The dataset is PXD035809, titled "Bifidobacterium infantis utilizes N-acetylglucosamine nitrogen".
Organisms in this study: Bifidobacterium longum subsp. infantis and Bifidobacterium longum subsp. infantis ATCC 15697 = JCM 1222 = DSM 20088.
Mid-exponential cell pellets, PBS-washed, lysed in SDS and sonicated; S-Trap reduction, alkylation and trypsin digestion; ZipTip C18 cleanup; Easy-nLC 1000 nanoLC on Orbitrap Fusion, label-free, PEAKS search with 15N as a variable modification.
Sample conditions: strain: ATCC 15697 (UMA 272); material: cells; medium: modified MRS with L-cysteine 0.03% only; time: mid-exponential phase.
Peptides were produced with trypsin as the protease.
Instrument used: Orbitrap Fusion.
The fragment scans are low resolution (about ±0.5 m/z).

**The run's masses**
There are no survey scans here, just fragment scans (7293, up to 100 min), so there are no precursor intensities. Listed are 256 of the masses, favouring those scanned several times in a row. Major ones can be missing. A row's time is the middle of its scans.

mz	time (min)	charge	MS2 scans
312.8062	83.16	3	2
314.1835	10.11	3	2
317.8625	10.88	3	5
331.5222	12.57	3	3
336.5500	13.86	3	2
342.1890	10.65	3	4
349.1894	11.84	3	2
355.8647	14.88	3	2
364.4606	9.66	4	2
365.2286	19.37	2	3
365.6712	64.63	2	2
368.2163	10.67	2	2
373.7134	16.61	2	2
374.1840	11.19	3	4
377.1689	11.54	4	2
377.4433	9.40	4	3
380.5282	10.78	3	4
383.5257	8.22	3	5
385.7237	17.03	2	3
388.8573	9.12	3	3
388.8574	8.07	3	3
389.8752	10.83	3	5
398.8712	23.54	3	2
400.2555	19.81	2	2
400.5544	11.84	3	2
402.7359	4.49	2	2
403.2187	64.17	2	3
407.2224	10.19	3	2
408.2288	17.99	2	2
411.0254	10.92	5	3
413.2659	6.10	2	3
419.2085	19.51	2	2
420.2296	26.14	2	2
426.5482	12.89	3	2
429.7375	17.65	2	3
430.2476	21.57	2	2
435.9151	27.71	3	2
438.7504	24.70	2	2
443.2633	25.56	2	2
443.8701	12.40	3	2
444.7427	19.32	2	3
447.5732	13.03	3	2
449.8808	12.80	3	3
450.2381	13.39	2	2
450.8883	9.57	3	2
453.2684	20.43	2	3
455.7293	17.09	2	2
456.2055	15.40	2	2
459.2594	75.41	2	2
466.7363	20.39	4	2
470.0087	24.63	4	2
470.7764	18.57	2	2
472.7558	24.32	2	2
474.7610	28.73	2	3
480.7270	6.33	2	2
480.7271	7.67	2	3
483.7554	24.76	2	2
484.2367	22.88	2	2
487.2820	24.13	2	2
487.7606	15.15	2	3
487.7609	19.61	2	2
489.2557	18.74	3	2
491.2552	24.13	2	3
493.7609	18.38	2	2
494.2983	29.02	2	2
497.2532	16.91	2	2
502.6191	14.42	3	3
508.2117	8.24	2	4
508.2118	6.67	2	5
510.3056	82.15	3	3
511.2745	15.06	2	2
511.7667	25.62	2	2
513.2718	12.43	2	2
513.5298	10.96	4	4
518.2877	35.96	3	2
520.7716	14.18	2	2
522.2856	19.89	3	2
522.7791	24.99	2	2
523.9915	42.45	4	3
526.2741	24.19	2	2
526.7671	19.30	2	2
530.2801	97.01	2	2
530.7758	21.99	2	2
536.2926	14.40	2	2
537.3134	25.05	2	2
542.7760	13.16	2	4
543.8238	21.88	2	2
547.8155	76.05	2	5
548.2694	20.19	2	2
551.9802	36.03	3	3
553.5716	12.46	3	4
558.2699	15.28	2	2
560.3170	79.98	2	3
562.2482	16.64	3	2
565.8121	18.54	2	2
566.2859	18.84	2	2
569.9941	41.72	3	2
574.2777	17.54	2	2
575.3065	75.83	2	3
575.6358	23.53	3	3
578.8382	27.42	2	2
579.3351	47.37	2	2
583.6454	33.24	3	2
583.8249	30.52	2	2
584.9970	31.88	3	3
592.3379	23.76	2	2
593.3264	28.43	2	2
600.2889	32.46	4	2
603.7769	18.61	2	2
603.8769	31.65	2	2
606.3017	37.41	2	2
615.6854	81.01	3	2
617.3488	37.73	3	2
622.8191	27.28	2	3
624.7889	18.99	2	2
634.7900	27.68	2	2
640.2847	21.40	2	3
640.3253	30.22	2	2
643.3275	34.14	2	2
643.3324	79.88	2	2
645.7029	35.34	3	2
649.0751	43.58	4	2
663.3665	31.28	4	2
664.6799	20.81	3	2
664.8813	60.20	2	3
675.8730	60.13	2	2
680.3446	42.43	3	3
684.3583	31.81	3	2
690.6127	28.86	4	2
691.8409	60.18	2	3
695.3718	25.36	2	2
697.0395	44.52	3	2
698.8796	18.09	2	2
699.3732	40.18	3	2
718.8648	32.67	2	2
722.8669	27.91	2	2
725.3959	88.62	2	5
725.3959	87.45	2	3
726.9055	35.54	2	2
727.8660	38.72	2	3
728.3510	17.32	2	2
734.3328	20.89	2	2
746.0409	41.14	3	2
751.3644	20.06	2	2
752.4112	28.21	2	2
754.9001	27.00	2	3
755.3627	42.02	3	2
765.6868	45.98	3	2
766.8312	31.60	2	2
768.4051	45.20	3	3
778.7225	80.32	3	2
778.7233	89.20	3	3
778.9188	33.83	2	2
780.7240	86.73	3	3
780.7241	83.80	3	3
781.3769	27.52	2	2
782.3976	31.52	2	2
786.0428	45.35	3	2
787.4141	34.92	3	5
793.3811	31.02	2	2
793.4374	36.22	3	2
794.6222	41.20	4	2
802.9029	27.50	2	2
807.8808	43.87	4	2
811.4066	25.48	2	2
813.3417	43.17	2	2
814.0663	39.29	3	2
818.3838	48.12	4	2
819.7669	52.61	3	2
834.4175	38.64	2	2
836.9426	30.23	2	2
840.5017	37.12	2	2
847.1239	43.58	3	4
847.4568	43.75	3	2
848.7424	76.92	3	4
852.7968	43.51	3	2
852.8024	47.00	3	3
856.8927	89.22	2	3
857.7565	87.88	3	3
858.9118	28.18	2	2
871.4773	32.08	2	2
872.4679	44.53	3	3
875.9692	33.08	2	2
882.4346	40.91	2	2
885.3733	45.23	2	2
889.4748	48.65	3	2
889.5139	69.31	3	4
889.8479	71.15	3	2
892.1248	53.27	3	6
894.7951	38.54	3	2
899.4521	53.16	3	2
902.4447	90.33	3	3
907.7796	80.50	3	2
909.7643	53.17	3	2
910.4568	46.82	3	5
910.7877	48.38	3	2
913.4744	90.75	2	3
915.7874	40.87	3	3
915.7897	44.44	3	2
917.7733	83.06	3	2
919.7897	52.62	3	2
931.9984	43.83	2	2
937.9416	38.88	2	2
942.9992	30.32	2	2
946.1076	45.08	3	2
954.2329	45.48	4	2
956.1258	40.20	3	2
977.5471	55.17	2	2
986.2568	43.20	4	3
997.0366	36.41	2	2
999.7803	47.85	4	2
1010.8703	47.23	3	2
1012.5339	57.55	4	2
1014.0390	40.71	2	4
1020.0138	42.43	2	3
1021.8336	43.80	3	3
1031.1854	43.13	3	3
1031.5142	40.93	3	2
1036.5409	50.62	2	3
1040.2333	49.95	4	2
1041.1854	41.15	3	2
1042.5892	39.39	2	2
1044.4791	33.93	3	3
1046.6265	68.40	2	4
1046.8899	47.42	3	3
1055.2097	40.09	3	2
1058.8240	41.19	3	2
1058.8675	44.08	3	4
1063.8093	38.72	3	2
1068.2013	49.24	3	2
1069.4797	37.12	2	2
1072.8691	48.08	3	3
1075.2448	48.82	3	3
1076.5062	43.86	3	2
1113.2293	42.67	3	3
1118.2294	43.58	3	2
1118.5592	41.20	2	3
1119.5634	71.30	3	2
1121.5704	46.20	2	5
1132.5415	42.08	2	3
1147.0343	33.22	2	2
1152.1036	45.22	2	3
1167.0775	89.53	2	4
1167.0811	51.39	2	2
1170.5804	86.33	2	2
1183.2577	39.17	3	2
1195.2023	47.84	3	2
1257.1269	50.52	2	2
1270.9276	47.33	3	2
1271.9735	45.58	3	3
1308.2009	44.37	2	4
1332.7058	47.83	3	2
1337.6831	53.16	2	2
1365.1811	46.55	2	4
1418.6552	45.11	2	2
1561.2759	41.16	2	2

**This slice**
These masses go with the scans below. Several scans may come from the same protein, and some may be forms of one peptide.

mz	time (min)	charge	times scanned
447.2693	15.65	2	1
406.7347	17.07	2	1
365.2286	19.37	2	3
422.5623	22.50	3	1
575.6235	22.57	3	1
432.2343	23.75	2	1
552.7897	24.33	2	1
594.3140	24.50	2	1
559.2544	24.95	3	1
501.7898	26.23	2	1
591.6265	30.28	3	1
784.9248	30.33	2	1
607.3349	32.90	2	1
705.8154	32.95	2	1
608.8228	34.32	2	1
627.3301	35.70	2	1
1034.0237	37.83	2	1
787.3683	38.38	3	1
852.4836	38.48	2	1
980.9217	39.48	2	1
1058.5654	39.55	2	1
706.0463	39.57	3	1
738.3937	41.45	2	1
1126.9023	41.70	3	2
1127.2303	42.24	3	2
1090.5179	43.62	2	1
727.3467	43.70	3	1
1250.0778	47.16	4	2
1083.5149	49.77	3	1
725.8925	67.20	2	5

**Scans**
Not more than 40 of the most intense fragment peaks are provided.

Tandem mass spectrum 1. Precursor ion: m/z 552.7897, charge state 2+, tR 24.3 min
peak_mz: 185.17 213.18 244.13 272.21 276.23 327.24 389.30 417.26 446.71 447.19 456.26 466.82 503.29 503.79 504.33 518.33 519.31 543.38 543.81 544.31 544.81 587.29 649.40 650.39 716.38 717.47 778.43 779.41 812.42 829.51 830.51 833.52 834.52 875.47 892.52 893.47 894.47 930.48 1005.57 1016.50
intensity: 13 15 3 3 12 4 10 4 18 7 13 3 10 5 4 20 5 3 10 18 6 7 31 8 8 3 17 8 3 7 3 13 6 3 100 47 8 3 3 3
Fragment ions: 185.17 (a(2)) | 213.18 (b(2)) | 276.23 (y(2)) | 327.24 (b(3)) | 389.30 (y(3)) | 446.71 (y(7)(2+)) | 456.26 (b(4)) | 503.29 (y(8)(2+)) | 518.33 (y(4)) | 519.31 (y(4)+i) | 543.81 (parent-H2O(2+)) | 587.29 (b(5)) | 649.40 (y(5)) | 650.39 (y(5)+i) | 716.38 (b(6)) | 717.47 (b(6)+i) | 778.43 (y(6)) | 779.41 (y(6)+i) | 812.42 (b(7)-NH3) | 829.51 (b(7)) | 830.51 (b(7)+i) | 875.47 (y(7)-NH3) | 892.52 (y(7)) | 893.47 (y(7)+i) | 930.48 (b(8)) | 1005.57 (y(8))
Leading candidate: VLNEMELTR
Probability correct: 99%
From: Phosphoenolpyruvate carboxylase (Blon_0059, B7GSL1)

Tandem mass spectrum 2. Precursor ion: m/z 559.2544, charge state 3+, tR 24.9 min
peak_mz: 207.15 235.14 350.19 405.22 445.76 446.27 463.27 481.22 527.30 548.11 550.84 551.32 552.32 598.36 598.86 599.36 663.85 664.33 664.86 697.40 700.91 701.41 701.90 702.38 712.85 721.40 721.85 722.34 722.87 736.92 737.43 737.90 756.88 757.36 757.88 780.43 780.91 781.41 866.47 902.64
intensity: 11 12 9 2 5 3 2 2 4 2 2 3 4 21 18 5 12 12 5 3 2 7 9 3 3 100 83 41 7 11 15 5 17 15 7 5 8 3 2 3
Fragment ions: 207.15 (a(2)) | 235.14 (b(2)) | 350.19 (b(3)) | 527.30 (y(9)(2+)) | 551.32 (y(5)-NH3) | 552.32 (b(5)) | 598.36 (y(11)(2+)) | 663.85 (y(12)(2+)) | 697.40 (y(6)) | 721.40 (y(13)(2+)) | 756.88 (y(14)(2+))
Leading candidate: YADMAAQLDEAAHNR
Probability correct: 99%
From: Phosphoenolpyruvate carboxylase (Blon_0059, B7GSL1)

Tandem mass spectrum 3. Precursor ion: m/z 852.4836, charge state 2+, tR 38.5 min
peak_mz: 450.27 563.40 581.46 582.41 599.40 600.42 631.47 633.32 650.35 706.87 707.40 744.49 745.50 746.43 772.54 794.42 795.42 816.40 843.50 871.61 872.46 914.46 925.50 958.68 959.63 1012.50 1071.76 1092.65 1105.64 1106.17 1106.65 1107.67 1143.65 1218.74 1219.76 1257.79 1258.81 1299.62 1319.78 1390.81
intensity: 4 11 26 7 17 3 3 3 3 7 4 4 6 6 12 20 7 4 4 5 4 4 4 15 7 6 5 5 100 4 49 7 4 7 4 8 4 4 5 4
Fragment ions: 633.32 (b(6)) | 746.43 (b(7)) | 772.54 (y(7)) | 816.40 (b(8)-NH3) | 843.50 (parent-H2O(2+)) | 871.61 (y(8)) | 914.46 (b(9)-H2O) | 958.68 (y(9)) | 959.63 (y(9)+i) | 1071.76 (y(10)) | 1143.65 (b(11)-H2O) | 1257.79 (y(12)) | 1258.81 (y(12)+i)
Leading candidate: SPYVDALSVTQVLALK
Probability correct: 90%
Other possibilities: TLVATLPTYLNALEGK, 5%
From: Phosphoenolpyruvate carboxylase (Blon_0059, B7GSL1)

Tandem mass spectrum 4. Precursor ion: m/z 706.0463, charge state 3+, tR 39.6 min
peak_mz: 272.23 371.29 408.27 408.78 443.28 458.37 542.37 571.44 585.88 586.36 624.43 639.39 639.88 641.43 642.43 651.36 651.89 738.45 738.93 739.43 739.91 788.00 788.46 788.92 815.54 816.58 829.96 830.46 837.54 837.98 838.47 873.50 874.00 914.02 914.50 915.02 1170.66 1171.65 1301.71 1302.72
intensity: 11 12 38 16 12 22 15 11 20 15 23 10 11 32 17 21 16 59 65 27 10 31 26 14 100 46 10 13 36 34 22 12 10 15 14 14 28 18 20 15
Fragment ions: 272.23 (y(2)) | 371.29 (y(3)) | 408.27 (y(7)(2+)) | 443.28 (b(5)) | 458.37 (y(4)) | 542.37 (b(6)) | 571.44 (y(5)) | 585.88 (b(12)(2+)) | 624.43 (b(7)-NH3) | 639.39 (y(11)(2+)) | 641.43 (b(7)) | 642.43 (b(7)+i) | 651.36 (b(13)(2+)) | 738.45 (b(8) or y(13)(2+)) | 788.00 (y(14)(2+)) | 815.54 (y(7)) | 816.58 (y(7)+i) | 829.96 (b(16)(2+)) | 837.54 (y(15)(2+)) | 873.50 (b(17)(2+)) | 914.02 (b(18)-H2O(2+)) | 1170.66 (b(12)) | 1171.65 (b(12)+i) | 1301.71 (b(13)) | 1302.72 (b(13)+i)
Leading candidate: AGNSIVVPTPAYMPFLSVPR
Probability correct: 99%
From: cysteine-S-conjugate beta-lyase (Blon_2320, B7GNM2)

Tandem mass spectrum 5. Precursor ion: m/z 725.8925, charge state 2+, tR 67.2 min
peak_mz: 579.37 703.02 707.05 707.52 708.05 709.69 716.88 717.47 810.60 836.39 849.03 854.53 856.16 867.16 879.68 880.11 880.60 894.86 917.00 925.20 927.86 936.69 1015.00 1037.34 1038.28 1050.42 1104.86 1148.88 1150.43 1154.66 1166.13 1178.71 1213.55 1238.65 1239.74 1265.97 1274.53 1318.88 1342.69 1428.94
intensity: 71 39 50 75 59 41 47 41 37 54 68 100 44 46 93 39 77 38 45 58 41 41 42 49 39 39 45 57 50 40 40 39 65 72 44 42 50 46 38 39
Fragment ions: none made
Leading candidate: not identified

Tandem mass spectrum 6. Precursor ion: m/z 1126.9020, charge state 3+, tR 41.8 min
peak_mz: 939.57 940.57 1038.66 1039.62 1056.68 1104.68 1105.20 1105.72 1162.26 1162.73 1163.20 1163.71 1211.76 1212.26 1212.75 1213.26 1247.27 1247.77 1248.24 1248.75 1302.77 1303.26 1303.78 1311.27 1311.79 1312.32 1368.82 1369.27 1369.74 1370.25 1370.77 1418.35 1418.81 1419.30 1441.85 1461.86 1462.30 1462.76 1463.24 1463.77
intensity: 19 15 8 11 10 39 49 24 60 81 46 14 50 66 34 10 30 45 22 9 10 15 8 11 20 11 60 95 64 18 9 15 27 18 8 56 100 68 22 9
Fragment ions: 1038.66 (b(10)-H2O) | 1104.68 (y(20)(2+)) | 1162.26 (y(21)(2+)) | 1211.76 (y(22)(2+)) | 1247.27 (y(23)(2+)) | 1311.27 (y(24)(2+)) | 1368.82 (y(25)(2+)) | 1418.35 (y(26)(2+)) | 1441.85 (y(13)) | 1461.86 (y(27)(2+))
Leading candidate: ENNVSVDQAVDPINELTVAYHQLINETGPAK
Probability correct: 90%
From: Phosphoenolpyruvate carboxylase (Blon_0059, B7GSL1)

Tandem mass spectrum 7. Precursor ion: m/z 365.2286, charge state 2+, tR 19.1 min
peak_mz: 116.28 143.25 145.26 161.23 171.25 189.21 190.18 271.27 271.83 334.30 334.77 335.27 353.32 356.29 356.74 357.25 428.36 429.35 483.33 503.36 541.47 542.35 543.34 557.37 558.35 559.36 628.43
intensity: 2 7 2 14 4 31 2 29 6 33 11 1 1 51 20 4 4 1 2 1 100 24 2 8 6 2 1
Fragment ions: 161.23 (a(2)) | 171.25 (b(2)-H2O) | 189.21 (b(2)) | 271.27 (y(5)(2+)) | 356.29 (parent-H2O(2+)) | 541.47 (y(5)) | 542.35 (y(5)+i)
Leading candidate: TSPIALK
Probability correct: 70%
From: Phosphoenolpyruvate carboxylase (Blon_0059, B7GSL1), if the peptide is right

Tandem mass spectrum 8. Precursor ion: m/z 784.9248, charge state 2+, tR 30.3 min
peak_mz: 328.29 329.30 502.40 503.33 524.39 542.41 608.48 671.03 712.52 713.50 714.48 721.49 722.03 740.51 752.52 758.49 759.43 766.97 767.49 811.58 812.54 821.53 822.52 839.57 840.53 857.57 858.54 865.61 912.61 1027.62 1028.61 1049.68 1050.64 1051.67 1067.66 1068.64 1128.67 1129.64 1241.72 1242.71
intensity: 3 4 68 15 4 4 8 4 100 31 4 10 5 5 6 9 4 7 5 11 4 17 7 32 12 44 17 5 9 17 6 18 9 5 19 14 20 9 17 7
Fragment ions: 328.29 (b(3)) | 502.40 (y(4)) | 503.33 (y(4)+i) | 524.39 (b(5)-H2O) | 542.41 (b(5)) | 671.03 (y(12)(2+)) | 712.52 (y(6)) | 713.50 (y(6)+i) | 740.51 (b(7)-H2O) | 758.49 (b(7)) | 759.43 (b(7)+i) | 811.58 (y(7)) | 812.54 (y(7)+i) | 839.57 (b(8)-H2O) | 840.53 (b(8)-H2O+i) | 857.57 (b(8)) | 858.54 (b(8)+i) | 912.61 (y(8)) | 1027.62 (y(9)) | 1028.61 (y(9)+i) | 1049.68 (b(10)-H2O) | 1050.64 (b(10)-H2O+i) | 1067.66 (b(10)) | 1068.64 (b(10)+i) | 1128.67 (y(10)) | 1129.64 (y(10)+i) | 1241.72 (y(11)) | 1242.71 (y(11)+i)
Leading candidate: EVVLTDTVPIPEEK
Probability correct: 99%
From: Ribose-phosphate pyrophosphokinase (prs, Q8G5P2)

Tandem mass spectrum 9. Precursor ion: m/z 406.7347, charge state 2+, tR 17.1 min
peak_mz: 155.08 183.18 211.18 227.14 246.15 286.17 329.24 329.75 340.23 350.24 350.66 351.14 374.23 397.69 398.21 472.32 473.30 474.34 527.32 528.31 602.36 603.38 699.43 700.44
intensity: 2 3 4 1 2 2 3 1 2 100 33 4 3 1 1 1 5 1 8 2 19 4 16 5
Fragment ions: 183.18 (a(2)) | 211.18 (b(2)) | 246.15 (y(2)) | 340.23 (b(3)) | 350.24 (y(6)(2+)) | 374.23 (y(3)) | 473.30 (y(4)) | 474.34 (y(4)+i) | 602.36 (y(5)) | 603.38 (y(5)+i) | 699.43 (y(6)) | 700.44 (y(6)+i)
Leading candidate: IPEVQAR
Probability correct: 99%
From: Phosphoenolpyruvate carboxylase (Blon_0059, B7GSL1)

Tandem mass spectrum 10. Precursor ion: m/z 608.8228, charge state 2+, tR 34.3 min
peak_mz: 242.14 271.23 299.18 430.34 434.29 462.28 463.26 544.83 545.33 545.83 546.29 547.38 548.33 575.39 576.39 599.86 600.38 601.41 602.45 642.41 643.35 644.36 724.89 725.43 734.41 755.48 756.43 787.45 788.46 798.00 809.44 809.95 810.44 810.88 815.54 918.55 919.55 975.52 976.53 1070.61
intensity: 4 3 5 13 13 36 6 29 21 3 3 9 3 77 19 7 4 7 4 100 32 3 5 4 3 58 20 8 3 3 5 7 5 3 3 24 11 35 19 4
Fragment ions: 242.14 (b(3)) | 271.23 (a(4)) | 299.18 (b(4)) | 430.34 (y(3)) | 434.29 (a(5)) | 462.28 (b(5)) | 463.26 (b(5)+i) | 544.83 (y(9)(2+)) | 545.33 (y(4)) | 547.38 (a(6)) | 575.39 (b(6)) | 576.39 (b(6)+i) | 599.86 (parent-H2O(2+)) | 642.41 (y(5)) | 643.35 (y(5)+i) | 755.48 (y(6)) | 756.43 (y(6)+i) | 787.45 (b(8)) | 788.46 (b(8)+i) | 918.55 (y(7)) | 919.55 (y(7)+i) | 975.52 (y(8)) | 976.53 (y(8)+i)
Leading candidate: GALGYIPDPWK
Probability correct: 99%
From: cysteine-S-conjugate beta-lyase (Blon_2320, B7GNM2)

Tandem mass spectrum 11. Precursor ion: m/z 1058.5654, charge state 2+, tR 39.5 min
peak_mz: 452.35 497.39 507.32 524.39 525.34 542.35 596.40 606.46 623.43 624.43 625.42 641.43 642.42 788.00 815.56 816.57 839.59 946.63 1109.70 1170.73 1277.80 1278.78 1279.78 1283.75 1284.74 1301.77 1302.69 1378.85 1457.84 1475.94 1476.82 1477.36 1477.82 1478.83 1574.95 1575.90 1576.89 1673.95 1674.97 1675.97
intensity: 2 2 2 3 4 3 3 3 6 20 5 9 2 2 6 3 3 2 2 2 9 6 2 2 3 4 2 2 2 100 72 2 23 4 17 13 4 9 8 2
The same neutral mass as scan 4, in a different charge state and at about the same time. Shared peaks include scan 4's b(6), b(7), b(12), b(13), y(7) and y(14)(2+).
Fragment ions: 524.39 (b(6)-H2O) | 525.34 (b(6)-NH3) | 542.35 (b(6)) | 623.43 (b(7)-H2O) | 624.43 (b(7)-NH3) | 625.42 (b(7)-NH3+i) | 641.43 (b(7)) | 642.42 (b(7)+i) | 788.00 (y(14)(2+)) | 815.56 (y(7)) | 816.57 (y(7)+i) | 839.59 (b(9)) | 946.63 (y(8)) | 1109.70 (y(9)) | 1170.73 (b(12)) | 1277.80 (y(11)) | 1278.78 (y(11)+i) | 1283.75 (b(13)-H2O) | 1284.74 (b(13)-NH3) | 1301.77 (b(13)) | 1302.69 (b(13)+i) | 1378.85 (y(12)) | 1457.84 (y(13)-H2O) | 1475.94 (y(13)) | 1476.82 (y(13)+i) | 1574.95 (y(14)) | 1575.90 (y(14)+i) | 1673.95 (y(15)) | 1674.97 (y(15)+i)
Leading candidate: AGNSIVVPTPAYMPFLSVPR
Probability correct: 90%
From: cysteine-S-conjugate beta-lyase (Blon_2320, B7GNM2)

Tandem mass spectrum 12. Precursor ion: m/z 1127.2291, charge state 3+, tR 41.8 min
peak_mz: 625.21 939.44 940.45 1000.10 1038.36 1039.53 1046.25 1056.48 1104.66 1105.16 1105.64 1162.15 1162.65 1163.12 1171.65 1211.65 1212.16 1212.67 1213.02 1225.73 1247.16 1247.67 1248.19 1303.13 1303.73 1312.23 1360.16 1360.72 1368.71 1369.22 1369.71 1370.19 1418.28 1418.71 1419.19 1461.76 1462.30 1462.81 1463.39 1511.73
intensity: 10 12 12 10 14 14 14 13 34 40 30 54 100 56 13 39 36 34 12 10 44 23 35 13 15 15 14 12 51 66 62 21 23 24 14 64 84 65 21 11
Fragment ions: 625.21 (b(6)-H2O) | 939.44 (b(9)-H2O) | 940.45 (b(9)-NH3 or y(26)-H2O(3+)) | 1000.10 (y(18)(2+)) | 1038.36 (b(10)-H2O) | 1046.25 (y(29)(3+)) | 1056.48 (b(10) or y(19)(2+)) | 1105.16 (y(20)(2+)) | 1162.65 (y(21)(2+)) | 1171.65 (b(11)) | 1212.16 (y(22)(2+)) | 1247.67 (y(23)(2+)) | 1360.16 (y(25)-H2O(2+)) | 1369.22 (y(25)(2+)) | 1418.71 (y(26)(2+)) | 1462.30 (y(27)(2+)) | 1511.73 (y(28)(2+))
Leading candidate: ENNVSVDQAVDPINELTVAYHQLIN[Deamidated]ETGPAK
Probability correct: 45%
Other possibilities: ENNVSVDQAVDPIN[Deamidated]ELTVAYHQLINETGPAK, 25%; ENNVSVDQAVDPINELTVAYHQ[Deamidated]LINETGPAK, 10%; ENNVSVDQAVDPINELTVAYHQLINETGPAK selected as M+1, 5%
From: Phosphoenolpyruvate carboxylase (Blon_0059, B7GSL1)

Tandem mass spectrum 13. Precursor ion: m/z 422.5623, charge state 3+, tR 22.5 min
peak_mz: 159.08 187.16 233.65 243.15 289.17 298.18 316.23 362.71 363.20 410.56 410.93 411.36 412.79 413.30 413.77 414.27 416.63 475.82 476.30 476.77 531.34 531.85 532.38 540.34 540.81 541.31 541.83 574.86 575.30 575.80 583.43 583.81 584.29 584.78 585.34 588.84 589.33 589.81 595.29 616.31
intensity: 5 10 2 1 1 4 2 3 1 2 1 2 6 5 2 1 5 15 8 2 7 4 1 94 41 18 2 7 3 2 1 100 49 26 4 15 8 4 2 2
Fragment ions: 159.08 (a(2)) | 187.16 (b(2)) | 362.71 (y(5)(2+)) | 475.82 (y(7)(2+)) | 540.34 (y(8)(2+)) | 583.81 (y(9)(2+)) | 595.29 (y(4))
Leading candidate: VSELLEEYKR
Probability correct: 99%
From: Phosphoenolpyruvate carboxylase (Blon_0059, B7GSL1)

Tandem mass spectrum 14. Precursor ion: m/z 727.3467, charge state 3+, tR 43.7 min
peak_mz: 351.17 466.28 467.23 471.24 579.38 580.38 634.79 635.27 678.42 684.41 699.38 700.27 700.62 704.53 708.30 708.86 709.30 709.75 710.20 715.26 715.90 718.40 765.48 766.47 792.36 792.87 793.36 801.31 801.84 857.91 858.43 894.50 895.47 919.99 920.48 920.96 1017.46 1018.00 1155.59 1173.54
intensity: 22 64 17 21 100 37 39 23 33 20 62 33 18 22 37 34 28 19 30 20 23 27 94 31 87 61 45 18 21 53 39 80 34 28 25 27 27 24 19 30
Fragment ions: 351.17 (y(3)) | 466.28 (y(4)) | 467.23 (y(4)+i) | 471.24 (b(5)) | 579.38 (y(5)) | 580.38 (y(5)+i) | 634.79 (b(12)-H2O(2+)) | 678.42 (y(6)) | 699.38 (b(7)) | 700.27 (b(7)+i) | 708.30 (b(13)(2+)) | 765.48 (y(7)) | 766.47 (y(7)+i) | 792.36 (b(15)-H2O(2+)) | 801.84 (b(15)(2+)) | 857.91 (b(16)(2+)) | 894.50 (y(8)) | 895.47 (y(8)+i) | 919.99 (y(16)(2+)) | 1017.46 (b(19)(2+)) | 1155.59 (b(11)-H2O) | 1173.54 (b(11))
Leading candidate: GGNLEDIDEETLESVLDGFK
Probability correct: 99%
From: Tyrosine--tRNA ligase (tyrS, B7GTN2)

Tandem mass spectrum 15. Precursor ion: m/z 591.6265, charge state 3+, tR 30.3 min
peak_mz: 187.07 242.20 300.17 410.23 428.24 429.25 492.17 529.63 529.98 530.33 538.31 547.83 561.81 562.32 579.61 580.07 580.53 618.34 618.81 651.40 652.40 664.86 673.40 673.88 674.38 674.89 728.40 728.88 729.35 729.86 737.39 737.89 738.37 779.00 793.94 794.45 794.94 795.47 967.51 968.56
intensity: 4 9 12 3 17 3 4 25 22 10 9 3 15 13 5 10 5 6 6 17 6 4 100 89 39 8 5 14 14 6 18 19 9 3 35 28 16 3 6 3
Fragment ions: 187.07 (b(2)) | 300.17 (b(3)) | 410.23 (b(4)-H2O) | 428.24 (b(4)) | 429.25 (b(4)+i) | 492.17 (y(12)(3+)) | 529.98 (y(13)(3+)) | 538.31 (y(4)) | 561.81 (b(10)(2+)) | 618.34 (b(11)(2+)) | 651.40 (y(5)) | 652.40 (y(5)+i) | 673.40 (y(11)(2+)) | 728.40 (y(12)-H2O(2+)) | 737.39 (y(12)(2+)) | 793.94 (y(13)(2+))
Leading candidate: GELQPMTHEVLDTFR
Probability correct: 90%
From: Phosphoenolpyruvate carboxylase (Blon_0059, B7GSL1)

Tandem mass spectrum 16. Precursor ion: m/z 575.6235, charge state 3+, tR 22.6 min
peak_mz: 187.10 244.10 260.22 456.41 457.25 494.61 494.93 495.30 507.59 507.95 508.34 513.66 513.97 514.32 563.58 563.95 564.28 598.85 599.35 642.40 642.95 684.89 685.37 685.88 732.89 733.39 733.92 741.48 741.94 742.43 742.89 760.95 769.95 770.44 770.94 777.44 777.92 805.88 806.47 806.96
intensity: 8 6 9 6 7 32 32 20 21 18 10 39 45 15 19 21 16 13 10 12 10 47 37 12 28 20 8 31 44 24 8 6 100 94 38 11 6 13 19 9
Fragment ions: 187.10 (b(2)) | 244.10 (b(3)) | 456.41 (y(8)(2+)) | 494.93 (y(14)(3+)) | 513.97 (y(15)(3+)) | 563.58 (y(10)(2+)) | 598.85 (y(11)(2+)) | 642.40 (y(12)(2+)) | 741.48 (y(14)(2+)) | 760.95 (y(15)-H2O(2+)) | 769.95 (y(15)(2+)) | 805.88 (y(16)(2+))
Leading candidate: DAGPTSATLALHSAQER
Probability correct: 90%
From: Phosphoenolpyruvate carboxylase (Blon_0059, B7GSL1)

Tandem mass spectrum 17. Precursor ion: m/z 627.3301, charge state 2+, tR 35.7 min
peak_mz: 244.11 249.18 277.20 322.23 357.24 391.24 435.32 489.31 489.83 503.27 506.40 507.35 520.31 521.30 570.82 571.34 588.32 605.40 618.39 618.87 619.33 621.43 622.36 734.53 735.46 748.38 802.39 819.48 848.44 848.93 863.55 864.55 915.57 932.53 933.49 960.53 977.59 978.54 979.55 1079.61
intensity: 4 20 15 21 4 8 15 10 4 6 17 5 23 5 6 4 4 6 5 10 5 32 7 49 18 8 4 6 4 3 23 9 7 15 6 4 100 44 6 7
Fragment ions: 249.18 (a(2)) | 277.20 (b(2)) | 322.23 (y(2)) | 391.24 (b(3)) | 435.32 (y(3)) | 489.31 (y(4)-NH3 or y(8)(2+)) | 503.27 (b(4)-NH3) | 506.40 (y(4)) | 507.35 (y(4)+i) | 520.31 (b(4)) | 521.30 (b(4)+i) | 570.82 (y(9)(2+)) | 605.40 (a(5)) | 618.39 (parent-H2O(2+)) | 621.43 (y(5)) | 622.36 (y(5)+i) | 734.53 (y(6)) | 735.46 (y(6)+i) | 748.38 (b(6)) | 802.39 (b(7)-NH3) | 819.48 (b(7)) | 863.55 (y(7)) | 864.55 (y(7)+i) | 915.57 (b(8)-NH3) | 932.53 (b(8)) | 933.49 (b(8)+i) | 960.53 (y(8)-NH3) | 977.59 (y(8)) | 978.54 (y(8)+i) | 1079.61 (b(9))
Leading candidate: LYNEIDALFR
Probability correct: 99%
From: Phosphoenolpyruvate carboxylase (Blon_0059, B7GSL1)

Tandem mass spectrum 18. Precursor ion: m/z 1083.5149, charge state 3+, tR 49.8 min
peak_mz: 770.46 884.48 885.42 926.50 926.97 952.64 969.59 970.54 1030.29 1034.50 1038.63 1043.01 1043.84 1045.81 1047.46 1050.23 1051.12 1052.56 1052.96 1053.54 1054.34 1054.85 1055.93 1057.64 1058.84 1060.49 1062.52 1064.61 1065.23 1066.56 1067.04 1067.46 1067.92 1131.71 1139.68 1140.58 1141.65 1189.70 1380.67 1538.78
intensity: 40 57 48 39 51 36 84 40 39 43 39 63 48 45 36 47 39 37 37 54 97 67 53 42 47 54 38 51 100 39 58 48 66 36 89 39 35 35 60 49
Fragment ions: 770.46 (y(6)) | 884.48 (y(7)) | 969.59 (b(9)) | 970.54 (b(9)+i) | 1139.68 (b(11)) | 1380.67 (y(11))
Leading candidate: LAEDVAEQLGIDVLETTAYDFANGEM[Oxidation]YVR
Probability correct: 60%
From: Ribose-phosphate pyrophosphokinase (prs, Q8G5P2), if the peptide is right

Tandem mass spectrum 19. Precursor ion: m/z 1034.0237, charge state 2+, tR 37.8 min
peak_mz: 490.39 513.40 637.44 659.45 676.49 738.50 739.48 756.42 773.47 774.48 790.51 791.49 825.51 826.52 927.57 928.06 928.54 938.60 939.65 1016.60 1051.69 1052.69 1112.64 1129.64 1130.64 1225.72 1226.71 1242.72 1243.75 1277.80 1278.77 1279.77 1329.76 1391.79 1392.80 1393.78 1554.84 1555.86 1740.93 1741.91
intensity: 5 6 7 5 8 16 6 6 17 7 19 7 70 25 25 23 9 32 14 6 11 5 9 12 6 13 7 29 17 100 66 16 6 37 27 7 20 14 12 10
Fragment ions: 490.39 (y(4)) | 513.40 (b(5)) | 637.44 (y(5)) | 659.45 (b(6)-NH3) | 676.49 (b(6)) | 738.50 (y(6)) | 739.48 (y(6)+i) | 773.47 (b(7)-NH3) | 774.48 (b(7)-NH3+i) | 790.51 (b(7)) | 791.49 (b(7)+i) | 825.51 (y(7)) | 826.52 (y(7)+i) | 927.57 (y(16)(2+)) | 938.60 (y(8)) | 939.65 (y(8)+i) | 1016.60 (b(9)) | 1051.69 (y(9)) | 1052.69 (y(9)+i) | 1112.64 (b(10)-NH3) | 1129.64 (b(10)) | 1130.64 (b(10)+i) | 1225.72 (b(11)-NH3) | 1226.71 (b(11)-NH3+i) | 1242.72 (b(11)) | 1243.75 (b(11)+i) | 1277.80 (y(11)) | 1278.77 (y(11)+i) | 1329.76 (b(12)) | 1391.79 (y(12)) | 1392.80 (y(12)+i) | 1554.84 (y(13)) | 1555.86 (y(13)+i) | 1740.93 (y(15)) | 1741.91 (y(15)+i)
Leading candidate: NVLGEYNPELLSTFDTVR
Probability correct: 99%
From: Phosphoenolpyruvate carboxylase (Blon_0059, B7GSL1)

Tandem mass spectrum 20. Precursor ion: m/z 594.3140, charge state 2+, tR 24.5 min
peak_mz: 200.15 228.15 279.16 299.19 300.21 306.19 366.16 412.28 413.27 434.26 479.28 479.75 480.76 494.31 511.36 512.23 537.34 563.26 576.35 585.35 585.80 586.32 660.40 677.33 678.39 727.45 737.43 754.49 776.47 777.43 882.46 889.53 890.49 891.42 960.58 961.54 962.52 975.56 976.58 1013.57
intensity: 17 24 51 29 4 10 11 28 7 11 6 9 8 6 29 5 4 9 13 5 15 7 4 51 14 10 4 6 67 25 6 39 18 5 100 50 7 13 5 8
Fragment ions: 200.15 (a(2)) | 228.15 (b(2)) | 299.19 (b(3)) | 306.19 (y(2)) | 412.28 (b(4)) | 413.27 (b(4)+i) | 434.26 (y(3)) | 494.31 (b(5)-NH3) | 511.36 (b(5)) | 512.23 (b(5)+i) | 537.34 (y(9)(2+)) | 563.26 (y(4)) | 585.35 (parent-H2O(2+)) | 660.40 (y(5)-NH3) | 677.33 (y(5)) | 678.39 (y(5)+i) | 737.43 (b(7)-NH3) | 754.49 (b(7)) | 776.47 (y(6)) | 777.43 (y(6)+i) | 882.46 (b(8)) | 889.53 (y(7)) | 890.49 (y(7)+i) | 960.58 (y(8)) | 961.54 (y(8)+i) | 1013.57 (b(9))
Leading candidate: NIALVNEQMR
Probability correct: 99%
From: cysteine-S-conjugate beta-lyase (Blon_2320, B7GNM2)

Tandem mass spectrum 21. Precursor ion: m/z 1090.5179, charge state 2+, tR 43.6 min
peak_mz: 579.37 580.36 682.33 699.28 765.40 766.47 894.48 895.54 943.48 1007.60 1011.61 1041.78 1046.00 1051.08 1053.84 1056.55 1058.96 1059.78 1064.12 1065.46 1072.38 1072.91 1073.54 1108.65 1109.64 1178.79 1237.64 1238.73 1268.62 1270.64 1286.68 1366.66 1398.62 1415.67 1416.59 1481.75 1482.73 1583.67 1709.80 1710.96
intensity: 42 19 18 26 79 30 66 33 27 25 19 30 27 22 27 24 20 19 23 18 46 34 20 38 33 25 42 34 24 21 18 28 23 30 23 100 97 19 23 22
The same neutral mass as scan 14, in a different charge state and at about the same time. Recurring here: scan 14's b(7), y(5), y(7) and y(8).
Fragment ions: 579.37 (y(5)) | 580.36 (y(5)+i) | 682.33 (b(7)-NH3) | 699.28 (b(7)) | 765.40 (y(7)) | 766.47 (y(7)+i) | 894.48 (y(8)) | 895.54 (y(8)+i) | 943.48 (b(9)) | 1007.60 (y(9)) | 1072.38 (b(10)) | 1108.65 (y(10)) | 1109.64 (y(10)+i) | 1237.64 (y(11)) | 1238.73 (y(11)+i) | 1268.62 (b(12)-H2O) | 1286.68 (b(12)) | 1366.66 (y(12)) | 1398.62 (b(13)-NH3) | 1415.67 (b(13)) | 1416.59 (b(13)+i) | 1481.75 (y(13)) | 1482.73 (y(13)+i) | 1583.67 (b(15)-H2O) | 1709.80 (y(15)) | 1710.96 (y(15)+i)
Leading candidate: GGNLEDIDEETLESVLDGFK
Probability correct: 90%
From: Tyrosine--tRNA ligase (tyrS, B7GTN2)

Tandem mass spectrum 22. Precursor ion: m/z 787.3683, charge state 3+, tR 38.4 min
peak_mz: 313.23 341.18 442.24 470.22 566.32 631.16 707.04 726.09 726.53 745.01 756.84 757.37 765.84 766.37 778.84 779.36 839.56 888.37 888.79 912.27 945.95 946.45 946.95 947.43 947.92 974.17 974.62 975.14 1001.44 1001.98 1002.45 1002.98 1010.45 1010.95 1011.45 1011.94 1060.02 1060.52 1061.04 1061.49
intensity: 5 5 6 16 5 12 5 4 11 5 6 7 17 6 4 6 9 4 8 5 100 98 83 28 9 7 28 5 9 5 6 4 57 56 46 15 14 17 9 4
Fragment ions: 313.23 (a(4)) | 341.18 (b(4)) | 442.24 (a(5)) | 470.22 (b(5)) | 631.16 (y(17)(3+)) | 888.37 (y(16)-H2O(2+)) | 945.95 (y(17)(2+)) | 974.62 (y(9)) | 1001.44 (y(18)-H2O(2+)) | 1010.45 (y(18)(2+)) | 1060.02 (y(19)(2+))
Leading candidate: AGLVEPAC[+45.9877]PAFFHPGSWIGSDR
Probability correct: 60%
From: Phosphoenolpyruvate carboxylase (Blon_0059, B7GSL1), if the peptide is right

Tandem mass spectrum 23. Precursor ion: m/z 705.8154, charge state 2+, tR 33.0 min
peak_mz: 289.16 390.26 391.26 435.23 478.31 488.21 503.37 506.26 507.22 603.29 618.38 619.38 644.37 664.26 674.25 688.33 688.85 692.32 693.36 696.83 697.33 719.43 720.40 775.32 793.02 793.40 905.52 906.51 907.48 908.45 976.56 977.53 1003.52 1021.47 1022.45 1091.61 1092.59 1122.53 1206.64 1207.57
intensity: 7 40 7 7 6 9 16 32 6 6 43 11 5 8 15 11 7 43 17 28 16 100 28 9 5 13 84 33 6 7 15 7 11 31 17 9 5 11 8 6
Fragment ions: 289.16 (y(2)) | 390.26 (y(3)) | 391.26 (y(3)+i) | 435.23 (b(4)) | 478.31 (a(5)) | 488.21 (b(5)-H2O) | 503.37 (y(4)) | 506.26 (b(5)) | 507.22 (b(5)+i) | 618.38 (y(5)) | 619.38 (y(5)+i) | 664.26 (a(6)) | 674.25 (b(6)-H2O) | 692.32 (b(6)) | 693.36 (b(6)+i) | 696.83 (parent-H2O(2+)) | 719.43 (y(6)) | 720.40 (y(6)+i) | 775.32 (b(7)-H2O) | 793.40 (b(7)) | 905.52 (y(7)) | 906.51 (y(7)+i) | 908.45 (b(8)) | 976.56 (y(8)) | 977.53 (y(8)+i) | 1003.52 (b(9)-H2O) | 1021.47 (b(9)) | 1022.45 (b(9)+i) | 1091.61 (y(9)) | 1092.59 (y(9)+i) | 1122.53 (b(10)) | 1206.64 (y(10)) | 1207.57 (y(10)+i)
Leading candidate: GFDDAWTDITNR
Probability correct: 99%
From: Aldose 1-epimerase (Blon_0896, B7GQB6)

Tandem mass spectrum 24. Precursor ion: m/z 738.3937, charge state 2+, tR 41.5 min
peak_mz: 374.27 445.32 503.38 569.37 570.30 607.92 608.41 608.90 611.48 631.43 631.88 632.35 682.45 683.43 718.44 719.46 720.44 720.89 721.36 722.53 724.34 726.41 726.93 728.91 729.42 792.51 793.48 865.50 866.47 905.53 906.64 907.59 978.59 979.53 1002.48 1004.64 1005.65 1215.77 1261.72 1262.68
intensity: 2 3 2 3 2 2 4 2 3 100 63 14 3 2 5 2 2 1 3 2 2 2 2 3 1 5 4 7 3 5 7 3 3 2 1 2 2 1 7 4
Fragment ions: 374.27 (y(3)) | 445.32 (y(4)) | 611.48 (b(5)) | 631.43 (y(5)) | 718.44 (y(6)) | 719.46 (y(6)+i) | 865.50 (y(7)) | 866.47 (y(7)+i) | 978.59 (y(8)) | 979.53 (y(8)+i) | 1261.72 (y(10)) | 1262.68 (y(10)+i)
Leading candidate: TIPWIFSWAQAR
Probability correct: 99%
From: Phosphoenolpyruvate carboxylase (Blon_0059, B7GSL1)

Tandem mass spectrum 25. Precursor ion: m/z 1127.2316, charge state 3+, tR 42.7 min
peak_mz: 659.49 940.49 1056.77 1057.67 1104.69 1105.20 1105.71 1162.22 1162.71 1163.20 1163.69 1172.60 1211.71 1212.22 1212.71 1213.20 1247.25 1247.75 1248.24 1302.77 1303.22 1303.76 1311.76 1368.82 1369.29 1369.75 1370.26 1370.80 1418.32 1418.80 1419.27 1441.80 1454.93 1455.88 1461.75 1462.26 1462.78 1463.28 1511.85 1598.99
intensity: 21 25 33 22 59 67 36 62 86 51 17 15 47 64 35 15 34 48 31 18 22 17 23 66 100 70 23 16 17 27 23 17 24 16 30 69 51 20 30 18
Fragment ions: 940.49 (b(9)-H2O or y(26)-H2O(3+)) | 1104.69 (y(20)(2+)) | 1162.22 (y(21)(2+)) | 1172.60 (b(11)) | 1211.71 (y(22)(2+)) | 1247.25 (y(23)(2+)) | 1302.77 (y(24)-H2O(2+)) | 1311.76 (y(24)(2+)) | 1369.29 (y(25)(2+)) | 1418.80 (y(26)(2+)) | 1441.80 (y(13)) | 1462.26 (y(27)(2+)) | 1511.85 (y(28)(2+))
Leading candidate: ENNVSVDQ[Deamidated]AVDPINELTVAYHQLINETGPAK
Probability correct: 40%
Other possibilities: ENNVSVDQAVDPIN[Deamidated]ELTVAYHQLINETGPAK, 20%; ENNVSVDQAVDPINELTVAYHQLINETGPAK selected as M+1, 10%; EN[Deamidated]NVSVDQAVDPINELTVAYHQLINETGPAK, 5%
From: Phosphoenolpyruvate carboxylase (Blon_0059, B7GSL1), if the peptide is right

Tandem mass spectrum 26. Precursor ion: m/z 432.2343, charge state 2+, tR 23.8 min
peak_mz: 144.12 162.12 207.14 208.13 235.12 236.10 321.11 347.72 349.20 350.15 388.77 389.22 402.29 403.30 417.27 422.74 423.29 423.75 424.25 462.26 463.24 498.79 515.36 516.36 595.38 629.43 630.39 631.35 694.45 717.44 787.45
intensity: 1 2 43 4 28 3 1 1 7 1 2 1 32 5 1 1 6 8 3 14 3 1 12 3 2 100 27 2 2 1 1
Fragment ions: 207.14 (a(2)) | 235.12 (b(2)) | 349.20 (b(3)) | 350.15 (b(3)+i) | 388.77 (y(7)(2+)) | 402.29 (y(4)) | 403.30 (y(4)+i) | 423.29 (parent-H2O(2+)) | 462.26 (b(4)) | 463.24 (b(4)+i) | 515.36 (y(5)) | 516.36 (y(5)+i) | 629.43 (y(6)) | 630.39 (y(6)+i) | 717.44 (b(7))
Leading candidate: SFNIPGTK
Probability correct: 99%
From: cysteine-S-conjugate beta-lyase (Blon_2320, B7GNM2)

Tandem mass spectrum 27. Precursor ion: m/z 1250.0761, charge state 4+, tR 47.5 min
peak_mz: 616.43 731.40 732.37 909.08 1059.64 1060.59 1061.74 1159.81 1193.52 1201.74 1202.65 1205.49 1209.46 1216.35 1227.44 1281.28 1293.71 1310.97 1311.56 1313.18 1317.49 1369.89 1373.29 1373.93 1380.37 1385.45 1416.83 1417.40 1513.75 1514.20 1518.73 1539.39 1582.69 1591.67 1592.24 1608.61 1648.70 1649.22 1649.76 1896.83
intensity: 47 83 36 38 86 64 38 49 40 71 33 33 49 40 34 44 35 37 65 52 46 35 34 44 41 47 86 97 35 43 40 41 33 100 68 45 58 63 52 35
Fragment ions: none made
Leading candidate: not identified

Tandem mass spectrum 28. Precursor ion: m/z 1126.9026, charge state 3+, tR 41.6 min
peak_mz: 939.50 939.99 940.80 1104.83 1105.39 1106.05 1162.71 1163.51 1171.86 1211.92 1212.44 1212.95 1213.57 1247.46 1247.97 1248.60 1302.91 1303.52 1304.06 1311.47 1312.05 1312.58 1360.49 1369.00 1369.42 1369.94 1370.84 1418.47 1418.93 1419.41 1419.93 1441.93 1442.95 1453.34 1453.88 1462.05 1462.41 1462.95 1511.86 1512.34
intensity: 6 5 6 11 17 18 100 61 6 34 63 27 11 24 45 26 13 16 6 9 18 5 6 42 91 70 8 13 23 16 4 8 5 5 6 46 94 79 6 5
Same precursor as scan 6 and at about the same time. Shared peaks include that scan's y(13), y(20)(2+), y(22)(2+), y(23)(2+), y(24)(2+), y(25)(2+), y(26)(2+) and y(27)(2+).
Fragment ions: 939.50 (b(9)-H2O) | 1104.83 (y(20)(2+)) | 1211.92 (y(22)(2+)) | 1247.46 (y(23)(2+)) | 1311.47 (y(24)(2+)) | 1369.00 (y(25)(2+)) | 1418.47 (y(26)(2+)) | 1441.93 (y(13)) | 1442.95 (y(13)+i) | 1453.88 (b(26)(2+)) | 1462.05 (y(27)(2+))
Leading candidate: ENNVSVDQAVDPINELTVAYHQLINETGPAK
Probability correct: 90%
From: Phosphoenolpyruvate carboxylase (Blon_0059, B7GSL1)

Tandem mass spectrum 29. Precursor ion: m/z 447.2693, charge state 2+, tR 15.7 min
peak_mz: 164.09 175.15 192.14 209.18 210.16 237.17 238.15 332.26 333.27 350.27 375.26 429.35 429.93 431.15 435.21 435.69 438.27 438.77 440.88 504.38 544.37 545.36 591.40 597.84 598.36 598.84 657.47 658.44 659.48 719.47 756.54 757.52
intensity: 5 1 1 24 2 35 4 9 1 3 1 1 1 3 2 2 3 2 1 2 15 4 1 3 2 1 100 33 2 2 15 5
Fragment ions: 175.15 (y(1)) | 209.18 (a(2)) | 237.17 (b(2)) | 332.26 (b(3)-H2O) | 350.27 (b(3)) | 438.27 (parent-H2O(2+)) | 544.37 (y(5)) | 545.36 (y(5)+i) | 657.47 (y(6)) | 658.44 (y(6)+i) | 719.47 (b(7)) | 756.54 (y(7)) | 757.52 (y(7)+i)
Leading candidate: HVLGQAIR
Probability correct: 99%
From: Phosphoenolpyruvate carboxylase (Blon_0059, B7GSL1)

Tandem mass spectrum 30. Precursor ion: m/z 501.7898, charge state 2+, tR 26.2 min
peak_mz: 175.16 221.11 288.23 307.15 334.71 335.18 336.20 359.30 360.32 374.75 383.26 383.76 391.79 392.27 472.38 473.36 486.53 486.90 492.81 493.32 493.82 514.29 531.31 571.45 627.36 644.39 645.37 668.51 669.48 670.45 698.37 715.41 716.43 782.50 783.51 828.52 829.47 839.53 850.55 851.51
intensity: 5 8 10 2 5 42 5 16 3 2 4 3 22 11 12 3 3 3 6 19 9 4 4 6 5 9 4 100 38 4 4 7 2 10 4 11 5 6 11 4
Fragment ions: 175.16 (y(1)) | 221.11 (b(2)) | 288.23 (y(2)) | 307.15 (a(3)) | 335.18 (b(3)) | 359.30 (y(3)) | 360.32 (y(3)+i) | 391.79 (y(7)(2+)) | 472.38 (y(4)) | 473.36 (y(4)+i) | 492.81 (parent-H2O(2+)) | 514.29 (b(5)-NH3) | 531.31 (b(5)) | 571.45 (y(5)) | 627.36 (b(6)-NH3) | 644.39 (b(6)) | 645.37 (b(6)+i) | 668.51 (y(6)) | 669.48 (y(6)+i) | 698.37 (b(7)-NH3) | 715.41 (b(7)) | 716.43 (b(7)+i) | 782.50 (y(7)) | 783.51 (y(7)+i) | 828.52 (b(8)) | 829.47 (b(8)+i) | 839.53 (y(8))
Leading candidate: YGNPVLAIR
Probability correct: 99%
From: Phosphoenolpyruvate carboxylase (Blon_0059, B7GSL1)

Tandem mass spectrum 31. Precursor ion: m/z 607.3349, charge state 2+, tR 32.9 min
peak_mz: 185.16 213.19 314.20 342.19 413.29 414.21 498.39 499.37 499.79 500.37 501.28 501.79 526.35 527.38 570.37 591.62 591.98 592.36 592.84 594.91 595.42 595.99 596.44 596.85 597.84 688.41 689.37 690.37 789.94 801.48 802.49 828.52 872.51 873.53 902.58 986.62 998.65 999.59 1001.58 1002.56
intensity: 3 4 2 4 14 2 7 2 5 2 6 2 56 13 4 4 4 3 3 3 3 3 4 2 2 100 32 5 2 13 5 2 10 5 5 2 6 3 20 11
Fragment ions: 185.16 (a(2)) | 213.19 (b(2)) | 314.20 (a(3)) | 342.19 (b(3)) | 413.29 (b(4)) | 414.21 (b(4)+i) | 498.39 (a(5)) | 501.28 (y(9)(2+)) | 526.35 (b(5)) | 527.38 (b(5)+i) | 595.42 (a(6)) | 688.41 (y(6)) | 689.37 (y(6)+i) | 801.48 (y(7)) | 802.49 (y(7)+i) | 872.51 (y(8)) | 873.53 (y(8)+i) | 1001.58 (y(9)) | 1002.56 (y(9)+i)
Leading candidate: VIEALPDLMGR
Probability correct: 99%
From: Fructosamine kinase (Blon_1150, B7GR10)

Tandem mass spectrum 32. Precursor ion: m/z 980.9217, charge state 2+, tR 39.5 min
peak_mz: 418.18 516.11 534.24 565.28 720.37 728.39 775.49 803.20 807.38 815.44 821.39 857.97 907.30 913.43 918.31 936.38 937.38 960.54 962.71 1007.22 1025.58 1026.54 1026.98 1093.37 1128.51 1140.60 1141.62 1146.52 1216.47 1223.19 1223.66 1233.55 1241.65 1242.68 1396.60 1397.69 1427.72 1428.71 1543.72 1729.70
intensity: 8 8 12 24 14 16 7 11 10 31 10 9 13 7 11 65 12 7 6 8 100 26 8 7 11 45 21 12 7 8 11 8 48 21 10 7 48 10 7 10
Fragment ions: 418.18 (y(4)) | 516.11 (b(5)-H2O) | 534.24 (b(5)) | 565.28 (y(5)) | 720.37 (b(6)) | 728.39 (y(6)) | 807.38 (y(14)(2+)) | 815.44 (y(7)) | 821.39 (b(7)) | 857.97 (y(15)(2+)) | 918.31 (b(8)-H2O) | 936.38 (b(8)) | 937.38 (b(8)+i) | 1025.58 (y(9)) | 1026.54 (y(9)+i) | 1128.51 (b(10)-H2O) | 1140.60 (y(10)) | 1141.62 (y(10)+i) | 1146.52 (b(10)) | 1216.47 (b(11)-NH3) | 1223.66 (y(11)-H2O) | 1233.55 (b(11)) | 1241.65 (y(11)) | 1242.68 (y(11)+i) | 1396.60 (b(12)) | 1397.69 (b(12)+i) | 1427.72 (y(12)) | 1428.71 (y(12)+i) | 1543.72 (b(13)) | 1729.70 (b(15))
Leading candidate: MDTGEWTDPISYFADGR
Probability correct: 99%
From: Fructosamine kinase (Blon_1150, B7GR10)

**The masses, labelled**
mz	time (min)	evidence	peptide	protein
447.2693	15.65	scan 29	HVLGQAIR	Phosphoenolpyruvate carboxylase (B7GSL1)
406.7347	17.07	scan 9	IPEVQAR	Phosphoenolpyruvate carboxylase (B7GSL1)
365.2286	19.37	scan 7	TSPIALK (uncertain)	Phosphoenolpyruvate carboxylase (B7GSL1), if the peptide is right
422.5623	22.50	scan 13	VSELLEEYKR	Phosphoenolpyruvate carboxylase (B7GSL1)
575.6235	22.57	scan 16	DAGPTSATLALHSAQER	Phosphoenolpyruvate carboxylase (B7GSL1)
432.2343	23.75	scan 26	SFNIPGTK	cysteine-S-conjugate beta-lyase (B7GNM2)
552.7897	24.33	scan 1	VLNEMELTR	Phosphoenolpyruvate carboxylase (B7GSL1)
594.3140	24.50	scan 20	NIALVNEQMR	cysteine-S-conjugate beta-lyase (B7GNM2)
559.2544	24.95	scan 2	YADMAAQLDEAAHNR	Phosphoenolpyruvate carboxylase (B7GSL1)
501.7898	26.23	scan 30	YGNPVLAIR	Phosphoenolpyruvate carboxylase (B7GSL1)
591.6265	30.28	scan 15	GELQPMTHEVLDTFR	Phosphoenolpyruvate carboxylase (B7GSL1)
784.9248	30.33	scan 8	EVVLTDTVPIPEEK	prs
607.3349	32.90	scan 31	VIEALPDLMGR	Fructosamine kinase (B7GR10)
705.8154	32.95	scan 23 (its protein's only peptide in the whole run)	GFDDAWTDITNR	Aldose 1-epimerase (B7GQB6) (rests on one peptide)
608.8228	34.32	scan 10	GALGYIPDPWK	cysteine-S-conjugate beta-lyase (B7GNM2)
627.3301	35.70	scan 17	LYNEIDALFR	Phosphoenolpyruvate carboxylase (B7GSL1)
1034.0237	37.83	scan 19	NVLGEYNPELLSTFDTVR	Phosphoenolpyruvate carboxylase (B7GSL1)
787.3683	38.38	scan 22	AGLVEPAC[+45.9877]PAFFHPGSWIGSDR (uncertain)	Phosphoenolpyruvate carboxylase (B7GSL1), if the peptide is right
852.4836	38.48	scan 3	SPYVDALSVTQVLALK	Phosphoenolpyruvate carboxylase (B7GSL1)
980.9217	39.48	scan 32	MDTGEWTDPISYFADGR	Fructosamine kinase (B7GR10)
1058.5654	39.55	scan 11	AGNSIVVPTPAYMPFLSVPR	cysteine-S-conjugate beta-lyase (B7GNM2)
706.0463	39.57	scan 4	AGNSIVVPTPAYMPFLSVPR	cysteine-S-conjugate beta-lyase (B7GNM2)
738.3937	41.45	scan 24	TIPWIFSWAQAR	Phosphoenolpyruvate carboxylase (B7GSL1)
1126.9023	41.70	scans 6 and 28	ENNVSVDQAVDPINELTVAYHQLINETGPAK	Phosphoenolpyruvate carboxylase (B7GSL1)
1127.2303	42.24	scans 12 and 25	ENNVSVDQAVDPINELTVAYHQLIN[Deamidated]ETGPAK (modification uncertain)	Phosphoenolpyruvate carboxylase (B7GSL1)
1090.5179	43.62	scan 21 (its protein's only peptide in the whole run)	GGNLEDIDEETLESVLDGFK	tyrS (rests on one peptide)
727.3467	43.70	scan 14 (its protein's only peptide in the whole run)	GGNLEDIDEETLESVLDGFK	tyrS (rests on one peptide)
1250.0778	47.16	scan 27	not assigned	-
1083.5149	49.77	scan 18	LAEDVAEQLGIDVLETTAYDFANGEM[Oxidation]YVR (uncertain)	prs, if the peptide is right
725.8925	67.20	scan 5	not assigned	-

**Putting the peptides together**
- Scans 1, 2, 3, 6, 9, 12, 13, 15, 16, 17, 19, 24, 28, 29 and 30: 13 peptides of Phosphoenolpyruvate carboxylase (Blon_0059, B7GSL1). These scans cover residues 47-64, 133-163, 196-205, 218-227, 467-481, 554-560, 580-596, 654-662, 690-704, 751-762, 829-837, 854-861 and 864-879 of its 917 residues. Scans 7, 22 and 25 may belong here too.
- Scans 4, 10, 11, 20 and 26: 4 peptides of cysteine-S-conjugate beta-lyase (Blon_2320, B7GNM2). These scans cover residues 76-86, 129-148, 263-270 and 325-334 of its 417 residues.
- Scans 31 and 32: 2 peptides of Fructosamine kinase (Blon_1150, B7GR10). These scans cover residues 103-119 and 144-154 of its 263 residues.